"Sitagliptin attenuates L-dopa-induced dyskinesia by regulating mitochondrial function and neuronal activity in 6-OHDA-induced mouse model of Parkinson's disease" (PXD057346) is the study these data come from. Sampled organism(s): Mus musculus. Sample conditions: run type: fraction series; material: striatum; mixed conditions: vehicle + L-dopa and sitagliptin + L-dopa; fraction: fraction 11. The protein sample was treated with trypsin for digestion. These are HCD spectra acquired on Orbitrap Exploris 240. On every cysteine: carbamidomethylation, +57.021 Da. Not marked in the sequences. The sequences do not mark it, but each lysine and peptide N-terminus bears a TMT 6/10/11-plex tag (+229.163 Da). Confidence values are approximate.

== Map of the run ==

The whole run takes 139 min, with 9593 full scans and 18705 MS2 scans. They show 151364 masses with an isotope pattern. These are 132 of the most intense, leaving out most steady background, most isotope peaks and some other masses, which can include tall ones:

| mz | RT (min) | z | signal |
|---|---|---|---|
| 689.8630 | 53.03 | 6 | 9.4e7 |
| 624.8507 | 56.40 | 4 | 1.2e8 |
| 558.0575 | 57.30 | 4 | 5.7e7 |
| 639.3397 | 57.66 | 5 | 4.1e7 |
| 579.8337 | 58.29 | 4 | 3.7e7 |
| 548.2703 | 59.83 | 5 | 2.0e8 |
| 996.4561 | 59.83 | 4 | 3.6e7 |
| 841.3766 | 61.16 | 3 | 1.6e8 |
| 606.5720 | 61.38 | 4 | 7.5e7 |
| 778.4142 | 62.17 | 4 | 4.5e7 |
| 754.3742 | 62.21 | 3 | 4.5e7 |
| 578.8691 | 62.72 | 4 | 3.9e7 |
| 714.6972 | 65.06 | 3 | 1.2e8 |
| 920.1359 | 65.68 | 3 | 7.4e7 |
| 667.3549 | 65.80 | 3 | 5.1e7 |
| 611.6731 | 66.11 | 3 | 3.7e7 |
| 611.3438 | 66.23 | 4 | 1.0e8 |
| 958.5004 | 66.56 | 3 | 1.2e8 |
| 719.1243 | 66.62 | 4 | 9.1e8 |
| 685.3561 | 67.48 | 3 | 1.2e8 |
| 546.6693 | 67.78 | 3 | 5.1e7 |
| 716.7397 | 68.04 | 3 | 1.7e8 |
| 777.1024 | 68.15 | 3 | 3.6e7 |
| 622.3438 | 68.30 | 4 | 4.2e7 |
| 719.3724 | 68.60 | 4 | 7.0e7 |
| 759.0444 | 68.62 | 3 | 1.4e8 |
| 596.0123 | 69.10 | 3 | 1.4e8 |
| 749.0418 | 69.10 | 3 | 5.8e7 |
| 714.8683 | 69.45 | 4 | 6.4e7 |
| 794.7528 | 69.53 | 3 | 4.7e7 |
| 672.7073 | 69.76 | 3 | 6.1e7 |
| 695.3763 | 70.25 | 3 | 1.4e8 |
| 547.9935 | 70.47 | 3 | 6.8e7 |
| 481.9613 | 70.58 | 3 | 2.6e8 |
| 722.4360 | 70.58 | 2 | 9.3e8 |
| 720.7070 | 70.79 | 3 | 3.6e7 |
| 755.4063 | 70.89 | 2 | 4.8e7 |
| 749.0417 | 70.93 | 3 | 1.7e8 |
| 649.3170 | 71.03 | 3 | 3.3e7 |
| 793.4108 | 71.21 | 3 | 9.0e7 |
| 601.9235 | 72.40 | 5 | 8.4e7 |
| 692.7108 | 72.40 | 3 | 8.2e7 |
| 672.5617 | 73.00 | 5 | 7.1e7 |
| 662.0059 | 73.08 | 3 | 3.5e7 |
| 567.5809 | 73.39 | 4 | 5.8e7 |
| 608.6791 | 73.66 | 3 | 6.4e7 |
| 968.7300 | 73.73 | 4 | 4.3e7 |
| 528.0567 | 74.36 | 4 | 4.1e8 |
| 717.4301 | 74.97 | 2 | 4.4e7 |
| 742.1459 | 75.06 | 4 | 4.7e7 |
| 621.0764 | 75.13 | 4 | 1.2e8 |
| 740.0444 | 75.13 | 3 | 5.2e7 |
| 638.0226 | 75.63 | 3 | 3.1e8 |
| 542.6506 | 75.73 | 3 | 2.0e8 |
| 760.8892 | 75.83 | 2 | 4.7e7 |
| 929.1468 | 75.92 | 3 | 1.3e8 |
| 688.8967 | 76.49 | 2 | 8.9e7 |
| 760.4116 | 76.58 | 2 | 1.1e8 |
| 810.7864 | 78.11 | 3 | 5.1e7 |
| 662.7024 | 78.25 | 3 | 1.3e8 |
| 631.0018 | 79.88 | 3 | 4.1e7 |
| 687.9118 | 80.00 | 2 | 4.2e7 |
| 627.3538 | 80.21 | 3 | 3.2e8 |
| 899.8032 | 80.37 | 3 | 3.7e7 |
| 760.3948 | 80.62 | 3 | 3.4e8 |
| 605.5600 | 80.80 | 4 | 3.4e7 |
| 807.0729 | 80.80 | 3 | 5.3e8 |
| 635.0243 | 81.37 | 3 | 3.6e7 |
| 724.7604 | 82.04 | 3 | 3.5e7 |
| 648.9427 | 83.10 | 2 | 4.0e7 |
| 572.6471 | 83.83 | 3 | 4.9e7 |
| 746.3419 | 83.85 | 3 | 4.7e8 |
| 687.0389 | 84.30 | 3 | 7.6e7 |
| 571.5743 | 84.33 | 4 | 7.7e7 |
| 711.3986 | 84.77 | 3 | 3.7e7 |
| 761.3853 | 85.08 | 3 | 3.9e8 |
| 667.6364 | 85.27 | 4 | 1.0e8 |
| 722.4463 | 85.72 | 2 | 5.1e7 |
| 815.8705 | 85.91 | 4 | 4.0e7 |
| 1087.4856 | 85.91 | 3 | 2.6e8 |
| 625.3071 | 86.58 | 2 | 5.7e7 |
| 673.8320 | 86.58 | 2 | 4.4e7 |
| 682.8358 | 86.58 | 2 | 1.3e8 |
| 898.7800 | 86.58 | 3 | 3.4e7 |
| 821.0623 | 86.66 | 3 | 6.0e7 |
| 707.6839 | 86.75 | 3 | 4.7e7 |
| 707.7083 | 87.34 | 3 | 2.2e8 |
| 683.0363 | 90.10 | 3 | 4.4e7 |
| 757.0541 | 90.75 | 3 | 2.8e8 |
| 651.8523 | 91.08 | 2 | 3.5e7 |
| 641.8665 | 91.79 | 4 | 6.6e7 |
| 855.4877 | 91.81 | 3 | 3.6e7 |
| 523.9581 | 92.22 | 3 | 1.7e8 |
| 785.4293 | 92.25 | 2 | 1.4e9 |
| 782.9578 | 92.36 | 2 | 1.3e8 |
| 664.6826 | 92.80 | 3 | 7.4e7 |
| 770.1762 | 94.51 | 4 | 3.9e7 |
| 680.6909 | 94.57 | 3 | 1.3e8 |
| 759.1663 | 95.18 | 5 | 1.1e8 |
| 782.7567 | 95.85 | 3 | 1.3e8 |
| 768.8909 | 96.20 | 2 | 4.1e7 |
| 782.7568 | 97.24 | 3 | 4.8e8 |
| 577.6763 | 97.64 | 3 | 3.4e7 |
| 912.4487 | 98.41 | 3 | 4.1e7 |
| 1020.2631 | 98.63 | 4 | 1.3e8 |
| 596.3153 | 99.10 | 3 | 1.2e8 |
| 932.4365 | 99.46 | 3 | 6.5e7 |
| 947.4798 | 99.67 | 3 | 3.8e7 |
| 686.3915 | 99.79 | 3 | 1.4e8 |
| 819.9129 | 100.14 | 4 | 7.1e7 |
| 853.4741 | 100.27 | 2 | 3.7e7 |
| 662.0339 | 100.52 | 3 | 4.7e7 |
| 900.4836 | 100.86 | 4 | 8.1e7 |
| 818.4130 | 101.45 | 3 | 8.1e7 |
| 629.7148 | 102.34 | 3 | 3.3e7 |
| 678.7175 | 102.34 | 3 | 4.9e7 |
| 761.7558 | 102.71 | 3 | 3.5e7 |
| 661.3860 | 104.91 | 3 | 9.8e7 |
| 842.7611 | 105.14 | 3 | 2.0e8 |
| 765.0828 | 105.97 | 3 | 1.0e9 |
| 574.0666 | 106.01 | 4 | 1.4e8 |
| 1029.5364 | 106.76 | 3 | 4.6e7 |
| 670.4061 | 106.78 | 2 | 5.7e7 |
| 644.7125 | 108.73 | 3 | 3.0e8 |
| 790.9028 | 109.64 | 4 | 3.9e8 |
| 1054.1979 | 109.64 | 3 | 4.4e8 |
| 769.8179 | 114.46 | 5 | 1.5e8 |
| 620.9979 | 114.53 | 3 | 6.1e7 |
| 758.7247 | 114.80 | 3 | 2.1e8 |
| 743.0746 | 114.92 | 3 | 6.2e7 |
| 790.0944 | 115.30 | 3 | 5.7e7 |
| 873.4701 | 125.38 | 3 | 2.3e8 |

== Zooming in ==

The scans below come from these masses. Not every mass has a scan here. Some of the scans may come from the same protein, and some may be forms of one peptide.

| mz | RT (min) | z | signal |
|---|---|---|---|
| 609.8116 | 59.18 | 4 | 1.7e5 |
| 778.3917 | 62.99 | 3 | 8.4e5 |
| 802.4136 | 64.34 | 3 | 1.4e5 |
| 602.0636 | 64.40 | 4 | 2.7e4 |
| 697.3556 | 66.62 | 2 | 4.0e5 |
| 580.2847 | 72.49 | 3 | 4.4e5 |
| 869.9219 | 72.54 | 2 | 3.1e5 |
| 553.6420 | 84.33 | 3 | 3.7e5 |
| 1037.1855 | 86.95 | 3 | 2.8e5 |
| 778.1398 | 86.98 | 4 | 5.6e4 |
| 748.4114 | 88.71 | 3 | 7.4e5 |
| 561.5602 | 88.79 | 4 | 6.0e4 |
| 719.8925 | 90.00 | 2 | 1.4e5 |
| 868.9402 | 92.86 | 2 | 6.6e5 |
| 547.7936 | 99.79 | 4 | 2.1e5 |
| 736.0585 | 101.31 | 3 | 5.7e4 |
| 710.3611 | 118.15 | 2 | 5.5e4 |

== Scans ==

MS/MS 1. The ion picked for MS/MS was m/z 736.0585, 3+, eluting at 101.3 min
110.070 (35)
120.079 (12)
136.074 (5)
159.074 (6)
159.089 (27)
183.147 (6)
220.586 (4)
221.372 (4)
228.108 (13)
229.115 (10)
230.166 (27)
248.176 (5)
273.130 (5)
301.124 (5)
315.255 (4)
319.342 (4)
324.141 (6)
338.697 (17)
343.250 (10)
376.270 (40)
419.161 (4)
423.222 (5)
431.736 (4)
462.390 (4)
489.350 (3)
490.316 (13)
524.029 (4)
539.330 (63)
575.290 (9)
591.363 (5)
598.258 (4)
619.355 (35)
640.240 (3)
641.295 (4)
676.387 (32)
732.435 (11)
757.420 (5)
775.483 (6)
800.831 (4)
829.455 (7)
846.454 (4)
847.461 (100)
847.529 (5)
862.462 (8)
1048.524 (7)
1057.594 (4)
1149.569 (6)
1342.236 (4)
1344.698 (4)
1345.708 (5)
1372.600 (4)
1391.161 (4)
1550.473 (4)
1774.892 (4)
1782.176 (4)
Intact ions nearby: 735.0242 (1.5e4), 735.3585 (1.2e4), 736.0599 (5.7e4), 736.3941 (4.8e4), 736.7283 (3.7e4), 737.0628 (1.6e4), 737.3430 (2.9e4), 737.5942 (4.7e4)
Peptide matches:
- LFELDPLTGEWHYK (prob. 99%)
Protein: Oxysterol-binding protein-related protein 8 (Osbpl8, B9EJ86)
Identified fragments:
110.070 (35) (H immonium)
120.079 (12) (F immonium)
136.074 (5) (Y immonium)
159.074 (6) (int TG)
159.089 (27) (W immonium)
183.147 (6) (?)
220.586 (4) (?)
221.372 (4) (?)
228.108 (13) (?)
229.115 (10) (int LD)
230.166 (27) (intact tag)
248.176 (5) (?)
273.130 (5) (int HY-CO)
301.124 (5) (int HY)
315.255 (4) (a1)
319.342 (4) (?)
324.141 (6) (int WH)
338.697 (17) (y3^2+)
343.250 (10) (b1)
376.270 (40) (y1)
419.161 (4) (?)
423.222 (5) (y4-NH3^2+)
431.736 (4) (y4^2+)
462.390 (4) (?)
489.350 (3) (?)
490.316 (13) (b2)
524.029 (4) (?)
539.330 (63) (y2)
575.290 (9) (y7^2+)
591.363 (5) (a3)
598.258 (4) (?)
619.355 (35) (b3)
640.240 (3) (?)
641.295 (4) (?)
676.387 (32) (y3)
732.435 (11) (b4)
757.420 (5) (?)
775.483 (6) (?)
800.831 (4) (?)
829.455 (7) (b5-H2O)
846.454 (4) (?)
847.461 (100) (b5)
847.529 (5) (?)
862.462 (8) (y4)
1048.524 (7) (y6)
1057.594 (4) (b7)
1149.569 (6) (y7)
1342.236 (4) (?)
1344.698 (4) (b10)
1345.708 (5) (b10 isotope)
1372.600 (4) (?)
1391.161 (4) (?)
1550.473 (4) (?)
1774.892 (4) (?)
1782.176 (4) (?)

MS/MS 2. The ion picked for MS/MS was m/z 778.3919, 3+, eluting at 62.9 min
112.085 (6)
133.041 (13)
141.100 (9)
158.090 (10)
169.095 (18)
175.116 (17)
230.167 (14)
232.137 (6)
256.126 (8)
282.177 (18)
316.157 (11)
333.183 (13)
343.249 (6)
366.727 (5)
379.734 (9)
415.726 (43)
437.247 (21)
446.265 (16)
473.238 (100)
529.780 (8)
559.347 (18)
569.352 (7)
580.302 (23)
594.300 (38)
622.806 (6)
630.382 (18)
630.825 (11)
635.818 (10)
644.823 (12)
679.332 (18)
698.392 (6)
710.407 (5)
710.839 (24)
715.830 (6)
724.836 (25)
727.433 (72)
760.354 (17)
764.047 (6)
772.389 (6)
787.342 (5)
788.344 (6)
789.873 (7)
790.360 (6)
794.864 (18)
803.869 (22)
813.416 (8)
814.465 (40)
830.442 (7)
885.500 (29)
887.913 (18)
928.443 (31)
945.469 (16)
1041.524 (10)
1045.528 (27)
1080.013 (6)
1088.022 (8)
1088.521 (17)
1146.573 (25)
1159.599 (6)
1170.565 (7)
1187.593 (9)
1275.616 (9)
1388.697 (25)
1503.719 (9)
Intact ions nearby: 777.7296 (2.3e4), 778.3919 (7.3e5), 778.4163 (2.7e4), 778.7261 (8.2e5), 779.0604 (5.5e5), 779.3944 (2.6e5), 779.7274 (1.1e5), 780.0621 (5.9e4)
Peptide matches:
- LSREDDLETCASPALLTGR (prob. 99%)
Protein: Leucine-rich repeat and fibronectin type-III domain-containing protein 5 (Lrfn5, Q8BXA0)
Identified fragments:
112.085 (6) (R-NH3 immonium)
133.041 (13) (C(cam) immonium)
141.100 (9) (int PA-CO)
158.090 (10) (y1-NH3)
169.095 (18) (int PA)
175.116 (17) (y1)
230.167 (14) (intact tag)
232.137 (6) (y2)
256.126 (8) (int ASP)
282.177 (18) (int PAL)
316.157 (11) (y3-NH3)
333.183 (13) (y3)
343.249 (6) (b1)
366.727 (5) (?)
379.734 (9) (?)
415.726 (43) (b5^2+)
437.247 (21) (?)
446.265 (16) (y4)
473.238 (100) (b6^2+)
529.780 (8) (b7^2+)
559.347 (18) (y5)
569.352 (7) (b3-NH3)
580.302 (23) (?)
594.300 (38) (b8^2+)
622.806 (6) (?)
630.382 (18) (y6)
630.825 (11) (?)
635.818 (10) (b9-H2O^2+)
644.823 (12) (b9^2+)
679.332 (18) (?)
698.392 (6) (b4-NH3)
710.407 (5) (y7-NH3)
710.839 (24) (?)
715.830 (6) (b10-H2O^2+)
724.836 (25) (b10^2+)
727.433 (72) (y7)
760.354 (17) (b11^2+)
764.047 (6) (?)
772.389 (6) (precursor-H2O^3+)
787.342 (5) (?)
788.344 (6) (?)
789.873 (7) (?)
790.360 (6) (?)
794.864 (18) (b12-H2O^2+)
803.869 (22) (b12^2+)
813.416 (8) (b5-NH3)
814.465 (40) (y8)
830.442 (7) (b5)
885.500 (29) (y9)
887.913 (18) (b14^2+)
928.443 (31) (b6-NH3)
945.469 (16) (b6)
1041.524 (10) (b7-NH3)
1045.528 (27) (y10)
1080.013 (6) (?)
1088.022 (8) (?)
1088.521 (17) (?)
1146.573 (25) (y11)
1159.599 (6) (a8)
1170.565 (7) (b8-NH3)
1187.593 (9) (b8)
1275.616 (9) (y12)
1388.697 (25) (y13)
1503.719 (9) (y14)

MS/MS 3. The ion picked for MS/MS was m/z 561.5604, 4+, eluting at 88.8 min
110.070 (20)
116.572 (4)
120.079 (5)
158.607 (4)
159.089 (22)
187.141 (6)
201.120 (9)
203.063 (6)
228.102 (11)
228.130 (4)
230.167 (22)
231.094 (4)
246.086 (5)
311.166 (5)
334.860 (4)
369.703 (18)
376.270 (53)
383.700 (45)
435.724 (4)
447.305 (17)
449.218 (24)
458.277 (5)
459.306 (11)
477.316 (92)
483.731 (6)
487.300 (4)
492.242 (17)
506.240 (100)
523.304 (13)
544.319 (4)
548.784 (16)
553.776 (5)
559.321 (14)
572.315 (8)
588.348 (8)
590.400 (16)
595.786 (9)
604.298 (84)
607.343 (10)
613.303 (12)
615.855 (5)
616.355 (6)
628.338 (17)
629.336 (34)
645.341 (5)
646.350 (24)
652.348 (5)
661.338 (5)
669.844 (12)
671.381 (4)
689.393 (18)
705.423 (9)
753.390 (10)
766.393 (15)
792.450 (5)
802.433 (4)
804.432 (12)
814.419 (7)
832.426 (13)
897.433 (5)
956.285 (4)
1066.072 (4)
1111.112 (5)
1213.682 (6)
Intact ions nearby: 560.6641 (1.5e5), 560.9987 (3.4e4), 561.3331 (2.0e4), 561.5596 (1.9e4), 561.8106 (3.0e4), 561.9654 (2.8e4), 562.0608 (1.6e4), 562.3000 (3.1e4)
Peptide matches:
- N(+0.98)GGLGHMNITLLSDITK (prob. 95%)
Protein: Thioredoxin-dependent peroxide reductase, mitochondrial (Prdx3, P20108)
Identified fragments:
110.070 (20) (H immonium)
116.572 (4) (?)
120.079 (5) (?)
158.607 (4) (?)
159.089 (22) (?)
187.141 (6) (?)
201.120 (9) (int LS)
203.063 (6) (int SD)
228.102 (11) (?)
228.130 (4) (int NI)
230.167 (22) (intact tag)
231.094 (4) (?)
246.086 (5) (int MN)
311.166 (5) (?)
334.860 (4) (?)
369.703 (18) (?)
376.270 (53) (y1)
383.700 (45) (b6^2+)
435.724 (4) (?)
447.305 (17) (?)
449.218 (24) (b7^2+)
458.277 (5) (?)
459.306 (11) (y2-H2O)
477.316 (92) (y2)
483.731 (6) (?)
487.300 (4) (?)
492.242 (17) (?)
506.240 (100) (b8^2+)
523.304 (13) (?)
544.319 (4) (a4)
548.784 (16) (?)
553.776 (5) (b9-H2O^2+)
559.321 (14) (?)
572.315 (8) (b4)
588.348 (8) (?)
590.400 (16) (y3)
595.786 (9) (?)
604.298 (84) (b10-H2O^2+)
607.343 (10) (?)
613.303 (12) (b10^2+)
615.855 (5) (?)
616.355 (6) (?)
628.338 (17) (?)
629.336 (34) (b5)
645.341 (5) (?)
646.350 (24) (?)
652.348 (5) (?)
661.338 (5) (b11-NH3^2+)
669.844 (12) (b11^2+)
671.381 (4) (?)
689.393 (18) (?)
705.423 (9) (y4)
753.390 (10) (?)
766.393 (15) (b6)
792.450 (5) (y5)
802.433 (4) (?)
804.432 (12) (?)
814.419 (7) (?)
832.426 (13) (?)
897.433 (5) (b7)
956.285 (4) (?)
1066.072 (4) (?)
1111.112 (5) (?)
1213.682 (6) (?)

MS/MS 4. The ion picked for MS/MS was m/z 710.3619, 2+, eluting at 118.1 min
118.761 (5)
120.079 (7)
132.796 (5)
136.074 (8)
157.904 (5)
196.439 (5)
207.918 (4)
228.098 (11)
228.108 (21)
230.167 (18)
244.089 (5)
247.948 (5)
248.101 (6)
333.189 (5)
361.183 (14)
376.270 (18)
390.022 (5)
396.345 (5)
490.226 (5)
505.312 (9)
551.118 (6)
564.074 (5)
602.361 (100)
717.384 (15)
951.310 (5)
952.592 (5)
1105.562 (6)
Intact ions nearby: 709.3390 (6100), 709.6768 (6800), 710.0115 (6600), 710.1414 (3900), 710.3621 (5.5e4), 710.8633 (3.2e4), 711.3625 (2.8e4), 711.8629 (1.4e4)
Peptide matches: not identified

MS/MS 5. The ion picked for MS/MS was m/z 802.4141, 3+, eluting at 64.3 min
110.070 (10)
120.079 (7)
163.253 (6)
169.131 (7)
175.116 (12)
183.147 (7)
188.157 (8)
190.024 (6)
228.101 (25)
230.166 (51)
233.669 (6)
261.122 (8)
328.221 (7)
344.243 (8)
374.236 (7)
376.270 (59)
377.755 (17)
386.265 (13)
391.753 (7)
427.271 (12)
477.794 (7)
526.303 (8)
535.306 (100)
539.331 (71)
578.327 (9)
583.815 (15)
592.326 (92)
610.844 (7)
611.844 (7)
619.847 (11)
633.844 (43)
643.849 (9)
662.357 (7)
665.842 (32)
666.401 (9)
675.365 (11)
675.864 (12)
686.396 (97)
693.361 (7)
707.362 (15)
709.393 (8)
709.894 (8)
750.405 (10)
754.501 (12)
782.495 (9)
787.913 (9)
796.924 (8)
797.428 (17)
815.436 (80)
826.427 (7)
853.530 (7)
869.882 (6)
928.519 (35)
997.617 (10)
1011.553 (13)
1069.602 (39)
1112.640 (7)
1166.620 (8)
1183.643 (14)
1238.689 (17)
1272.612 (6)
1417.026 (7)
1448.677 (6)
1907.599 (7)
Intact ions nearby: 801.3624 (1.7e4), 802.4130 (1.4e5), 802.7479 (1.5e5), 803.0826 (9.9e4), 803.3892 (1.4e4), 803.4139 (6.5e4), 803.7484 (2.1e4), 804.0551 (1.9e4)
Peptide matches:
- RPLSVATDNM(+15.99)M(+15.99)LEFYK (prob. 99%)
Protein: Rho GTPase-activating protein 44 (Arhgap44, Q5SSM3)
Identified fragments:
110.070 (10) (?)
120.079 (7) (F immonium)
163.253 (6) (?)
169.131 (7) (?)
175.116 (12) (?)
183.147 (7) (?)
188.157 (8) (?)
190.024 (6) (?)
228.101 (25) (?)
230.166 (51) (intact tag)
233.669 (6) (?)
261.122 (8) (int M(+15.99)L)
328.221 (7) (?)
344.243 (8) (?)
374.236 (7) (?)
376.270 (59) (y1)
377.755 (17) (?)
386.265 (13) (b1)
391.753 (7) (b5^2+)
427.271 (12) (b6^2+)
477.794 (7) (b7^2+)
526.303 (8) (b8-H2O^2+)
535.306 (100) (b8^2+)
539.331 (71) (y2)
578.327 (9) (?)
583.815 (15) (b9-NH3^2+)
592.326 (92) (b9^2+)
610.844 (7) (?)
611.844 (7) (?)
619.847 (11) (?)
633.844 (43) (?)
643.849 (9) (?)
662.357 (7) (?)
665.842 (32) (b10^2+)
666.401 (9) (b4-NH3)
675.365 (11) (?)
675.864 (12) (?)
686.396 (97) (y3)
693.361 (7) (?)
707.362 (15) (?)
709.393 (8) (?)
709.894 (8) (?)
750.405 (10) (?)
754.501 (12) (a5)
782.495 (9) (b5)
787.913 (9) (?)
796.924 (8) (?)
797.428 (17) (y4-H2O)
815.436 (80) (y4)
826.427 (7) (?)
853.530 (7) (b6)
869.882 (6) (?)
928.519 (35) (y5)
997.617 (10) (?)
1011.553 (13) (y6-CH4SO)
1069.602 (39) (b8)
1112.640 (7) (?)
1166.620 (8) (b9-NH3)
1183.643 (14) (b9)
1238.689 (17) (?)
1272.612 (6) (?)
1417.026 (7) (?)
1448.677 (6) (?)
1907.599 (7) (?)

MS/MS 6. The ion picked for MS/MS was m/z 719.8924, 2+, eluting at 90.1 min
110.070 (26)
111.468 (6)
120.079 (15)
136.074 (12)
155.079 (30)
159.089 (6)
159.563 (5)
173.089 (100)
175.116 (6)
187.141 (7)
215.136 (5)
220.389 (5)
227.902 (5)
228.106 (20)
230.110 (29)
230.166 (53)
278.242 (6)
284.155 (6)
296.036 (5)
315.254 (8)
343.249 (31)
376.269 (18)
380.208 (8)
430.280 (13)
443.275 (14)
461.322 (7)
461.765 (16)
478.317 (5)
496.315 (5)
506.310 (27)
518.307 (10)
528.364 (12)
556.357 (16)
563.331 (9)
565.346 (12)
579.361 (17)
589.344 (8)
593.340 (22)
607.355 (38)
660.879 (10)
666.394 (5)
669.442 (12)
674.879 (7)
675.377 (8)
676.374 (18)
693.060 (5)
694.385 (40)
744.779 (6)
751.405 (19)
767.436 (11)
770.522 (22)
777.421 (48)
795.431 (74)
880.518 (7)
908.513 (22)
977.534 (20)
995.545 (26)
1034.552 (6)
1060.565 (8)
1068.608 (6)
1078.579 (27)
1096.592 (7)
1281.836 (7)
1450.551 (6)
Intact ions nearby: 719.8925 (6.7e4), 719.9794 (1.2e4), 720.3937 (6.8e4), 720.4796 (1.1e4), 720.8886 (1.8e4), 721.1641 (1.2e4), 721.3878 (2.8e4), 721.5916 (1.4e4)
Peptide matches:
- LSYTTISTLGPG (prob. 99%)
Protein: Gastrin/cholecystokinin type B receptor (Cckbr, P56481)
Identified fragments:
110.070 (26) (?)
111.468 (6) (?)
120.079 (15) (?)
136.074 (12) (Y immonium)
155.079 (30) (y2-H2O)
159.089 (6) (?)
159.563 (5) (?)
173.089 (100) (y2)
175.116 (6) (?)
187.141 (7) (int TI-CO)
215.136 (5) (int TI)
220.389 (5) (?)
227.902 (5) (?)
228.106 (20) (?)
230.110 (29) (y3)
230.166 (53) (intact tag)
278.242 (6) (?)
284.155 (6) (?)
296.036 (5) (?)
315.254 (8) (a1)
343.249 (31) (b1)
376.269 (18) (?)
380.208 (8) (?)
430.280 (13) (b2)
443.275 (14) (?)
461.322 (7) (?)
461.765 (16) (?)
478.317 (5) (?)
496.315 (5) (?)
506.310 (27) (?)
518.307 (10) (?)
528.364 (12) (?)
556.357 (16) (?)
563.331 (9) (?)
565.346 (12) (a3)
579.361 (17) (?)
589.344 (8) (?)
593.340 (22) (b3)
607.355 (38) (?)
660.879 (10) (?)
666.394 (5) (a4)
669.442 (12) (?)
674.879 (7) (?)
675.377 (8) (?)
676.374 (18) (b4-H2O)
693.060 (5) (?)
694.385 (40) (b4)
744.779 (6) (?)
751.405 (19) (?)
767.436 (11) (a5)
770.522 (22) (?)
777.421 (48) (b5-H2O)
795.431 (74) (b5)
880.518 (7) (a6)
908.513 (22) (b6)
977.534 (20) (b7-H2O)
995.545 (26) (b7)
1034.552 (6) (?)
1060.565 (8) (?)
1068.608 (6) (?)
1078.579 (27) (b8-H2O)
1096.592 (7) (b8)
1281.836 (7) (?)
1450.551 (6) (?)

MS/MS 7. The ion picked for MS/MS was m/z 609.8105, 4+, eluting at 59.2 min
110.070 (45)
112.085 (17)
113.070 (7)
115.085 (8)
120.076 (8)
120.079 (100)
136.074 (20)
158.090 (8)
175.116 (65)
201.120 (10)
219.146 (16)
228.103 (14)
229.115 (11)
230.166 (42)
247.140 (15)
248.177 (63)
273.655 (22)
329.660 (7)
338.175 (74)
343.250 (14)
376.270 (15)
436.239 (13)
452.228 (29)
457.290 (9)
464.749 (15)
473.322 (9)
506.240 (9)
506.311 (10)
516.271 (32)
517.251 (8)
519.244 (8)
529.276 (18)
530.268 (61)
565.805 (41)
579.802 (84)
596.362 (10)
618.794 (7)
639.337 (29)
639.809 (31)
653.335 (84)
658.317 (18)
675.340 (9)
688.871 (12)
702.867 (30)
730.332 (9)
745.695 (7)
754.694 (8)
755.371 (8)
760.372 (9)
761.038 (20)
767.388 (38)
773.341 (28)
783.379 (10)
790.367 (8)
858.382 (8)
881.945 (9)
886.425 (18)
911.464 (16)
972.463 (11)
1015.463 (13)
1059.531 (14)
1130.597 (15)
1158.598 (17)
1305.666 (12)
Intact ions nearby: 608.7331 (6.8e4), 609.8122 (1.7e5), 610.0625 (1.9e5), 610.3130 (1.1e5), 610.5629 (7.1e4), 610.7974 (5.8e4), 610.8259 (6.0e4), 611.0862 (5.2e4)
Peptide matches:
- INREEGMVFVEIDENTRR (prob. 99%)
Protein: Contactin-associated protein-like 4 (Cntnap4, Q99P47)
Identified fragments:
110.070 (45) (?)
112.085 (17) (R-NH3 immonium)
113.070 (7) (?)
115.085 (8) (?)
120.076 (8) (?)
120.079 (100) (F immonium)
136.074 (20) (?)
158.090 (8) (y1-NH3)
175.116 (65) (y1)
201.120 (10) (int VE-CO)
219.146 (16) (int VF-CO)
228.103 (14) (?)
229.115 (11) (int VE)
230.166 (42) (intact tag)
247.140 (15) (int VF)
248.177 (63) (?)
273.655 (22) (y4^2+)
329.660 (7) (y5-NH3^2+)
338.175 (74) (y5^2+)
343.250 (14) (b1)
376.270 (15) (?)
436.239 (13) (b5^2+)
452.228 (29) (y7^2+)
457.290 (9) (b2)
464.749 (15) (b6^2+)
473.322 (9) (?)
506.240 (9) (?)
506.311 (10) (?)
516.271 (32) (?)
517.251 (8) (?)
519.244 (8) (?)
529.276 (18) (y4-NH3)
530.268 (61) (b7^2+)
565.805 (41) (?)
579.802 (84) (b8^2+)
596.362 (10) (b3-NH3)
618.794 (7) (?)
639.337 (29) (?)
639.809 (31) (y10^2+)
653.335 (84) (b9^2+)
658.317 (18) (y5-NH3)
675.340 (9) (y5)
688.871 (12) (?)
702.867 (30) (b10^2+)
730.332 (9) (?)
745.695 (7) (?)
754.694 (8) (?)
755.371 (8) (?)
760.372 (9) (?)
761.038 (20) (?)
767.388 (38) (b11^2+)
773.341 (28) (y6-NH3)
783.379 (10) (y13^2+)
790.367 (8) (y6)
858.382 (8) (?)
881.945 (9) (?)
886.425 (18) (y7-NH3)
911.464 (16) (b6-NH3)
972.463 (11) (?)
1015.463 (13) (y8-NH3)
1059.531 (14) (b7)
1130.597 (15) (a8)
1158.598 (17) (b8)
1305.666 (12) (b9)

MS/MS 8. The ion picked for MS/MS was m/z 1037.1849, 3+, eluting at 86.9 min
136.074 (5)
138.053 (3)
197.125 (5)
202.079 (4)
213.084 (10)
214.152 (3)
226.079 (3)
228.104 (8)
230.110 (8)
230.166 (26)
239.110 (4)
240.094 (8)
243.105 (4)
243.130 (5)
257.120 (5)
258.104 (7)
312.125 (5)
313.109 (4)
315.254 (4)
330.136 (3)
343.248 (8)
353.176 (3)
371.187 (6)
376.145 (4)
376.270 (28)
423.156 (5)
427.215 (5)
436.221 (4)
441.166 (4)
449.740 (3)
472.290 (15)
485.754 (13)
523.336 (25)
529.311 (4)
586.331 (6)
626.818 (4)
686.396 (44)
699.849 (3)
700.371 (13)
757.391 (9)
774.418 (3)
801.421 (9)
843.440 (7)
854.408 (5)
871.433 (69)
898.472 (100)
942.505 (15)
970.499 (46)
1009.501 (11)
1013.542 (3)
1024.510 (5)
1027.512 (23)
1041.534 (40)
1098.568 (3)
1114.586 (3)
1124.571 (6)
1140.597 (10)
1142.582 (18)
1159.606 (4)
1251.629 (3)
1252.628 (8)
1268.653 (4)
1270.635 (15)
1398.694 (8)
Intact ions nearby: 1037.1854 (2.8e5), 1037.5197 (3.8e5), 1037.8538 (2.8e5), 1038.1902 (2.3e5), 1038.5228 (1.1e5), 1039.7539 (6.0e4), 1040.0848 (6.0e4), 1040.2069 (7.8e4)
Peptide matches:
- IEGGNGNVATQQNSLEQLEPDYFK (prob. 99%)
Protein: Receptor-binding cancer antigen expressed on SiSo cells (Ebag9, Q9D0V7)
Identified fragments:
136.074 (5) (Y immonium)
138.053 (3) (?)
197.125 (5) (?)
202.079 (4) (int NS)
213.084 (10) (int PD)
214.152 (3) (?)
226.079 (3) (?)
228.104 (8) (?)
230.110 (8) (int TQ)
230.166 (26) (intact tag)
239.110 (4) (?)
240.094 (8) (int EQ-H2O)
243.105 (4) (int QN)
243.130 (5) (int LE)
257.120 (5) (int QQ)
258.104 (7) (int EQ)
312.125 (5) (int QNS-H2O)
313.109 (4) (?)
315.254 (4) (a1)
330.136 (3) (int QNS)
343.248 (8) (b1)
353.176 (3) (int LEQ-H2O)
371.187 (6) (int LEQ)
376.145 (4) (int PDY)
376.270 (28) (y1)
423.156 (5) (?)
427.215 (5) (?)
436.221 (4) (?)
441.166 (4) (?)
449.740 (3) (y5^2+)
472.290 (15) (b2)
485.754 (13) (?)
523.336 (25) (y2)
529.311 (4) (b3)
586.331 (6) (b4)
626.818 (4) (?)
686.396 (44) (y3)
699.849 (3) (?)
700.371 (13) (b5)
757.391 (9) (b6)
774.418 (3) (?)
801.421 (9) (y4)
843.440 (7) (a7)
854.408 (5) (b7-NH3)
871.433 (69) (b7)
898.472 (100) (y5)
942.505 (15) (a8)
970.499 (46) (b8)
1009.501 (11) (y6-H2O)
1013.542 (3) (a9)
1024.510 (5) (b9-NH3)
1027.512 (23) (y6)
1041.534 (40) (b9)
1098.568 (3) (?)
1114.586 (3) (a10)
1124.571 (6) (b10-H2O)
1140.597 (10) (y7)
1142.582 (18) (b10)
1159.606 (4) (?)
1251.629 (3) (y8-NH3)
1252.628 (8) (b11-H2O)
1268.653 (4) (y8)
1270.635 (15) (b11)
1398.694 (8) (b12)

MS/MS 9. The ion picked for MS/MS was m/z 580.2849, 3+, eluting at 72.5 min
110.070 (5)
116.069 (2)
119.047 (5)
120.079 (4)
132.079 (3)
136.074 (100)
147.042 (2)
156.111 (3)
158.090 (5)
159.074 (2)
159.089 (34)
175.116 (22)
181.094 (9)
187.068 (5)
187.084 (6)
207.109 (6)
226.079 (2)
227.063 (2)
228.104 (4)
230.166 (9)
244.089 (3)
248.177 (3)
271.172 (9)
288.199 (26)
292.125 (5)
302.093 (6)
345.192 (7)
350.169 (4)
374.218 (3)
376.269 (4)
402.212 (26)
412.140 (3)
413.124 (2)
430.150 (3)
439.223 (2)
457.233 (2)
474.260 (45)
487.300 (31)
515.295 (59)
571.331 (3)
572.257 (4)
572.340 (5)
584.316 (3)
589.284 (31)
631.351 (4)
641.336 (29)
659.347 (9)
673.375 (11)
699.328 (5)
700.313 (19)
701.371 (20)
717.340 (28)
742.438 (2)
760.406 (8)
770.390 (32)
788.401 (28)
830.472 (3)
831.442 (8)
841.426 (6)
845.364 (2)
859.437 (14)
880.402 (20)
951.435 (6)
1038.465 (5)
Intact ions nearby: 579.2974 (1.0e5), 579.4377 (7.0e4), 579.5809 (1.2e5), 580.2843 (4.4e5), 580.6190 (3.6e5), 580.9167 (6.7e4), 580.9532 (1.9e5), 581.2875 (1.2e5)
Peptide matches:
- DGLWSAYQDGELR (prob. 99%)
Protein: Neuronal pentraxin receptor (Nptxr, Q99J85)
Identified fragments:
110.070 (5) (?)
116.069 (2) (?)
119.047 (5) (?)
120.079 (4) (?)
132.079 (3) (?)
136.074 (100) (Y immonium)
147.042 (2) (?)
156.111 (3) (?)
158.090 (5) (y1-NH3)
159.074 (2) (int SA)
159.089 (34) (W immonium)
175.116 (22) (y1)
181.094 (9) (?)
187.068 (5) (int GE)
187.084 (6) (?)
207.109 (6) (?)
226.079 (2) (?)
227.063 (2) (?)
228.104 (4) (?)
230.166 (9) (intact tag)
244.089 (3) (int QD)
248.177 (3) (?)
271.172 (9) (y2-NH3)
288.199 (26) (y2)
292.125 (5) (int YQ)
302.093 (6) (int DGE)
345.192 (7) (b1)
350.169 (4) (y6-H2O^2+)
374.218 (3) (a2)
376.269 (4) (?)
402.212 (26) (b2)
412.140 (3) (?)
413.124 (2) (?)
430.150 (3) (int QDGE)
439.223 (2) (?)
457.233 (2) (y4-NH3)
474.260 (45) (y4)
487.300 (31) (a3)
515.295 (59) (b3)
571.331 (3) (?)
572.257 (4) (y5-NH3)
572.340 (5) (?)
584.316 (3) (?)
589.284 (31) (y5)
631.351 (4) (?)
641.336 (29) (?)
659.347 (9) (?)
673.375 (11) (a4)
699.328 (5) (y6-H2O)
700.313 (19) (y6-NH3)
701.371 (20) (b4)
717.340 (28) (y6)
742.438 (2) (?)
760.406 (8) (a5)
770.390 (32) (b5-H2O)
788.401 (28) (b5)
830.472 (3) (?)
831.442 (8) (a6)
841.426 (6) (b6-H2O)
845.364 (2) (?)
859.437 (14) (b6)
880.402 (20) (y7)
951.435 (6) (y8)
1038.465 (5) (y9)

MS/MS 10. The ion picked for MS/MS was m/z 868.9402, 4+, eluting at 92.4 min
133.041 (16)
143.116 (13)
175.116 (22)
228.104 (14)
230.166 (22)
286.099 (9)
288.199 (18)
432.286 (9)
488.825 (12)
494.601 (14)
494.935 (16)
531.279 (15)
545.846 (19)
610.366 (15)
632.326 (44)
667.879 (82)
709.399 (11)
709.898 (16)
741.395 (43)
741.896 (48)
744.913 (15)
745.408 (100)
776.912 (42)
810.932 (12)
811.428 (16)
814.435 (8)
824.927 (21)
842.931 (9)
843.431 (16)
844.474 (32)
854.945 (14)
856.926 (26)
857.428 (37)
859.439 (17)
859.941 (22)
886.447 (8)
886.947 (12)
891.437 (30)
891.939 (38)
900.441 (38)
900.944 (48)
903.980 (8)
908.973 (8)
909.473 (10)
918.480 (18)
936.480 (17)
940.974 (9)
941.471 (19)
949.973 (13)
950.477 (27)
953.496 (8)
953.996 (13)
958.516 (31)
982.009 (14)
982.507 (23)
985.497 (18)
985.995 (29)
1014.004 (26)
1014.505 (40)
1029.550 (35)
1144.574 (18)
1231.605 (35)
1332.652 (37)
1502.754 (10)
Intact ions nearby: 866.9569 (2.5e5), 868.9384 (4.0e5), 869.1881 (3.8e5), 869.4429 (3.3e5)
Peptide matches:
- IYKLNEDM(+15.99)ACSVAGITSDANVLTNELR selected as M+1 (prob. 99%)
Protein: Proteasome subunit alpha type-4 (Psma4, Q9R1P0)
Identified fragments:
133.041 (16) (C(cam) immonium)
143.116 (13) (?)
175.116 (22) (y1)
228.104 (14) (?)
230.166 (22) (intact tag)
286.099 (9) (?)
288.199 (18) (y2)
432.286 (9) (b3^2+)
488.825 (12) (b4^2+)
494.601 (14) (?)
494.935 (16) (?)
531.279 (15) (y4)
545.846 (19) (b5^2+)
610.366 (15) (b6^2+)
632.326 (44) (y5)
667.879 (82) (b7^2+)
709.399 (11) (?)
709.898 (16) (?)
741.395 (43) (b8^2+)
741.896 (48) (b8^2+ isotope)
744.913 (15) (?)
745.408 (100) (y6)
776.912 (42) (b9^2+)
810.932 (12) (?)
811.428 (16) (?)
814.435 (8) (?)
824.927 (21) (?)
842.931 (9) (?)
843.431 (16) (?)
844.474 (32) (y7)
854.945 (14) (?)
856.926 (26) (b10^2+)
857.428 (37) (b10^2+ isotope)
859.439 (17) (?)
859.941 (22) (?)
886.447 (8) (?)
886.947 (12) (?)
891.437 (30) (b11-H2O^2+)
891.939 (38) (b11-H2O^2+ isotope)
900.441 (38) (b11^2+)
900.944 (48) (b11^2+ isotope)
903.980 (8) (?)
908.973 (8) (?)
909.473 (10) (?)
918.480 (18) (?)
936.480 (17) (?)
940.974 (9) (b12-H2O^2+)
941.471 (19) (b12-H2O^2+ isotope)
949.973 (13) (b12^2+)
950.477 (27) (b12^2+ isotope)
953.496 (8) (?)
953.996 (13) (?)
958.516 (31) (y8)
982.009 (14) (?)
982.507 (23) (?)
985.497 (18) (b13^2+)
985.995 (29) (b13^2+ isotope)
1014.004 (26) (b14^2+)
1014.505 (40) (b14^2+ isotope)
1029.550 (35) (y9)
1144.574 (18) (y10)
1231.605 (35) (y11)
1332.652 (37) (y12)
1502.754 (10) (y14)

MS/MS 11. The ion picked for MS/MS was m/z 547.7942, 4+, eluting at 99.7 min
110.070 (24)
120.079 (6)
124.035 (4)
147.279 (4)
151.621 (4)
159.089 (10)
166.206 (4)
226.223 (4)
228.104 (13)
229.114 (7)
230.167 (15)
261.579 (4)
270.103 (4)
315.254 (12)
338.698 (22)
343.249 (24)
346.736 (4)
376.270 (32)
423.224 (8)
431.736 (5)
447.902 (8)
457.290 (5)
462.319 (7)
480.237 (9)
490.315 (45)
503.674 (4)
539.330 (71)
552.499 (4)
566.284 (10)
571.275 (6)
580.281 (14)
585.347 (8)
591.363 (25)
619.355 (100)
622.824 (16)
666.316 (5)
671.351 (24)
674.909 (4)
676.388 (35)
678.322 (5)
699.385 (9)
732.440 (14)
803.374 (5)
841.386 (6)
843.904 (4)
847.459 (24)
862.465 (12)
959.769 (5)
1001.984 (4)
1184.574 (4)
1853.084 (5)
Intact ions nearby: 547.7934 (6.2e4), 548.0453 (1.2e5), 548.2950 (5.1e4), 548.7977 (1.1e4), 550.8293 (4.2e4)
Compared with scan 1, the neutral mass is about 18.01 Da lighter. The peaks in common include scan 1's b4, b5, y1, y2, y3, y3^2+, y4 and y4^2+. Moved by the same mass, divided by the ion's charge: scan 1's y7^2+ to 566.284.
Peptide matches:
- LFELDPLT(-18.01)GEWHYK (prob. 65%)
- LFELDPLTGE(-18.01)WHYK (prob. 20%)
Protein: Oxysterol-binding protein-related protein 8 (Osbpl8, B9EJ86)
Identified fragments (top candidate):
110.070 (24) (H immonium)
120.079 (6) (F immonium)
124.035 (4) (?)
147.279 (4) (?)
151.621 (4) (?)
159.089 (10) (W immonium)
166.206 (4) (?)
226.223 (4) (?)
228.104 (13) (?)
229.114 (7) (int LD)
230.167 (15) (intact tag)
261.579 (4) (?)
270.103 (4) (int T(-18.01)GE)
315.254 (12) (a1)
338.698 (22) (y3^2+)
343.249 (24) (b1)
346.736 (4) (?)
376.270 (32) (y1)
423.224 (8) (y4-NH3^2+)
431.736 (5) (y4^2+)
447.902 (8) (y9^3+)
457.290 (5) (?)
462.319 (7) (a2)
480.237 (9) (int PLT(-18.01)GE)
490.315 (45) (b2)
503.674 (4) (?)
539.330 (71) (y2)
552.499 (4) (?)
566.284 (10) (y7^2+)
571.275 (6) (?)
580.281 (14) (?)
585.347 (8) (?)
591.363 (25) (a3)
619.355 (100) (b3)
622.824 (16) (y8^2+)
666.316 (5) (int PLT(-18.01)GEW)
671.351 (24) (y9^2+)
674.909 (4) (?)
676.388 (35) (y3)
678.322 (5) (?)
699.385 (9) (?)
732.440 (14) (b4)
803.374 (5) (?)
841.386 (6) (?)
843.904 (4) (?)
847.459 (24) (b5)
862.465 (12) (y4)
959.769 (5) (?)
1001.984 (4) (?)
1184.574 (4) (?)
1853.084 (5) (?)

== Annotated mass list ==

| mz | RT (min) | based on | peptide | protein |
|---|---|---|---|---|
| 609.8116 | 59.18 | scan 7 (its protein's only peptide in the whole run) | INREEGMVFVEIDENTRR | Cntnap4 (rests on one peptide) |
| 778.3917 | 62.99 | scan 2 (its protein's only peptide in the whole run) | LSREDDLETCASPALLTGR | Lrfn5 (rests on one peptide) |
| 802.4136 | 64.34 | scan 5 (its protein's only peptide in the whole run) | RPLSVATDNM(+15.99)M(+15.99)LEFYK | Arhgap44 (rests on one peptide) |
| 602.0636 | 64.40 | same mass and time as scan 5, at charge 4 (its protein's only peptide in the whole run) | RPLSVATDNM(+15.99)M(+15.99)LEFYK | Arhgap44 (rests on one peptide) |
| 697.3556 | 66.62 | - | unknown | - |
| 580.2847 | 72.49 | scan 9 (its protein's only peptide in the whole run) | DGLWSAYQDGELR | Nptxr (rests on one peptide) |
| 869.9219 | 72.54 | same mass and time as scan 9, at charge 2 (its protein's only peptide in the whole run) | DGLWSAYQDGELR | Nptxr (rests on one peptide) |
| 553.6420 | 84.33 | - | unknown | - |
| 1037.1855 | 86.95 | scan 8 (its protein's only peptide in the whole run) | IEGGNGNVATQQNSLEQLEPDYFK | Ebag9 (rests on one peptide) |
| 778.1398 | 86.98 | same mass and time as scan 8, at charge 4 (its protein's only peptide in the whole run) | IEGGNGNVATQQNSLEQLEPDYFK | Ebag9 (rests on one peptide) |
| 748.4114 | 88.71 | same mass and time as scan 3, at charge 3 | N(+0.98)GGLGHMNITLLSDITK | Prdx3 |
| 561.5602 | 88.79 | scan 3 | N(+0.98)GGLGHMNITLLSDITK | Prdx3 |
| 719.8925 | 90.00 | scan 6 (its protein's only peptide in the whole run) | LSYTTISTLGPG | Cckbr (rests on one peptide) |
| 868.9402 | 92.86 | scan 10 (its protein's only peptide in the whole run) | IYKLNEDM(+15.99)ACSVAGITSDANVLTNELR selected as M+1 | Psma4 (rests on one peptide) |
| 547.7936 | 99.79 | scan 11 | LFELDPLT(-18.01)GEWHYK (site uncertain) | Osbpl8 |
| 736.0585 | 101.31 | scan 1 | LFELDPLTGEWHYK | Osbpl8 |
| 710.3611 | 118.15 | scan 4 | unknown | - |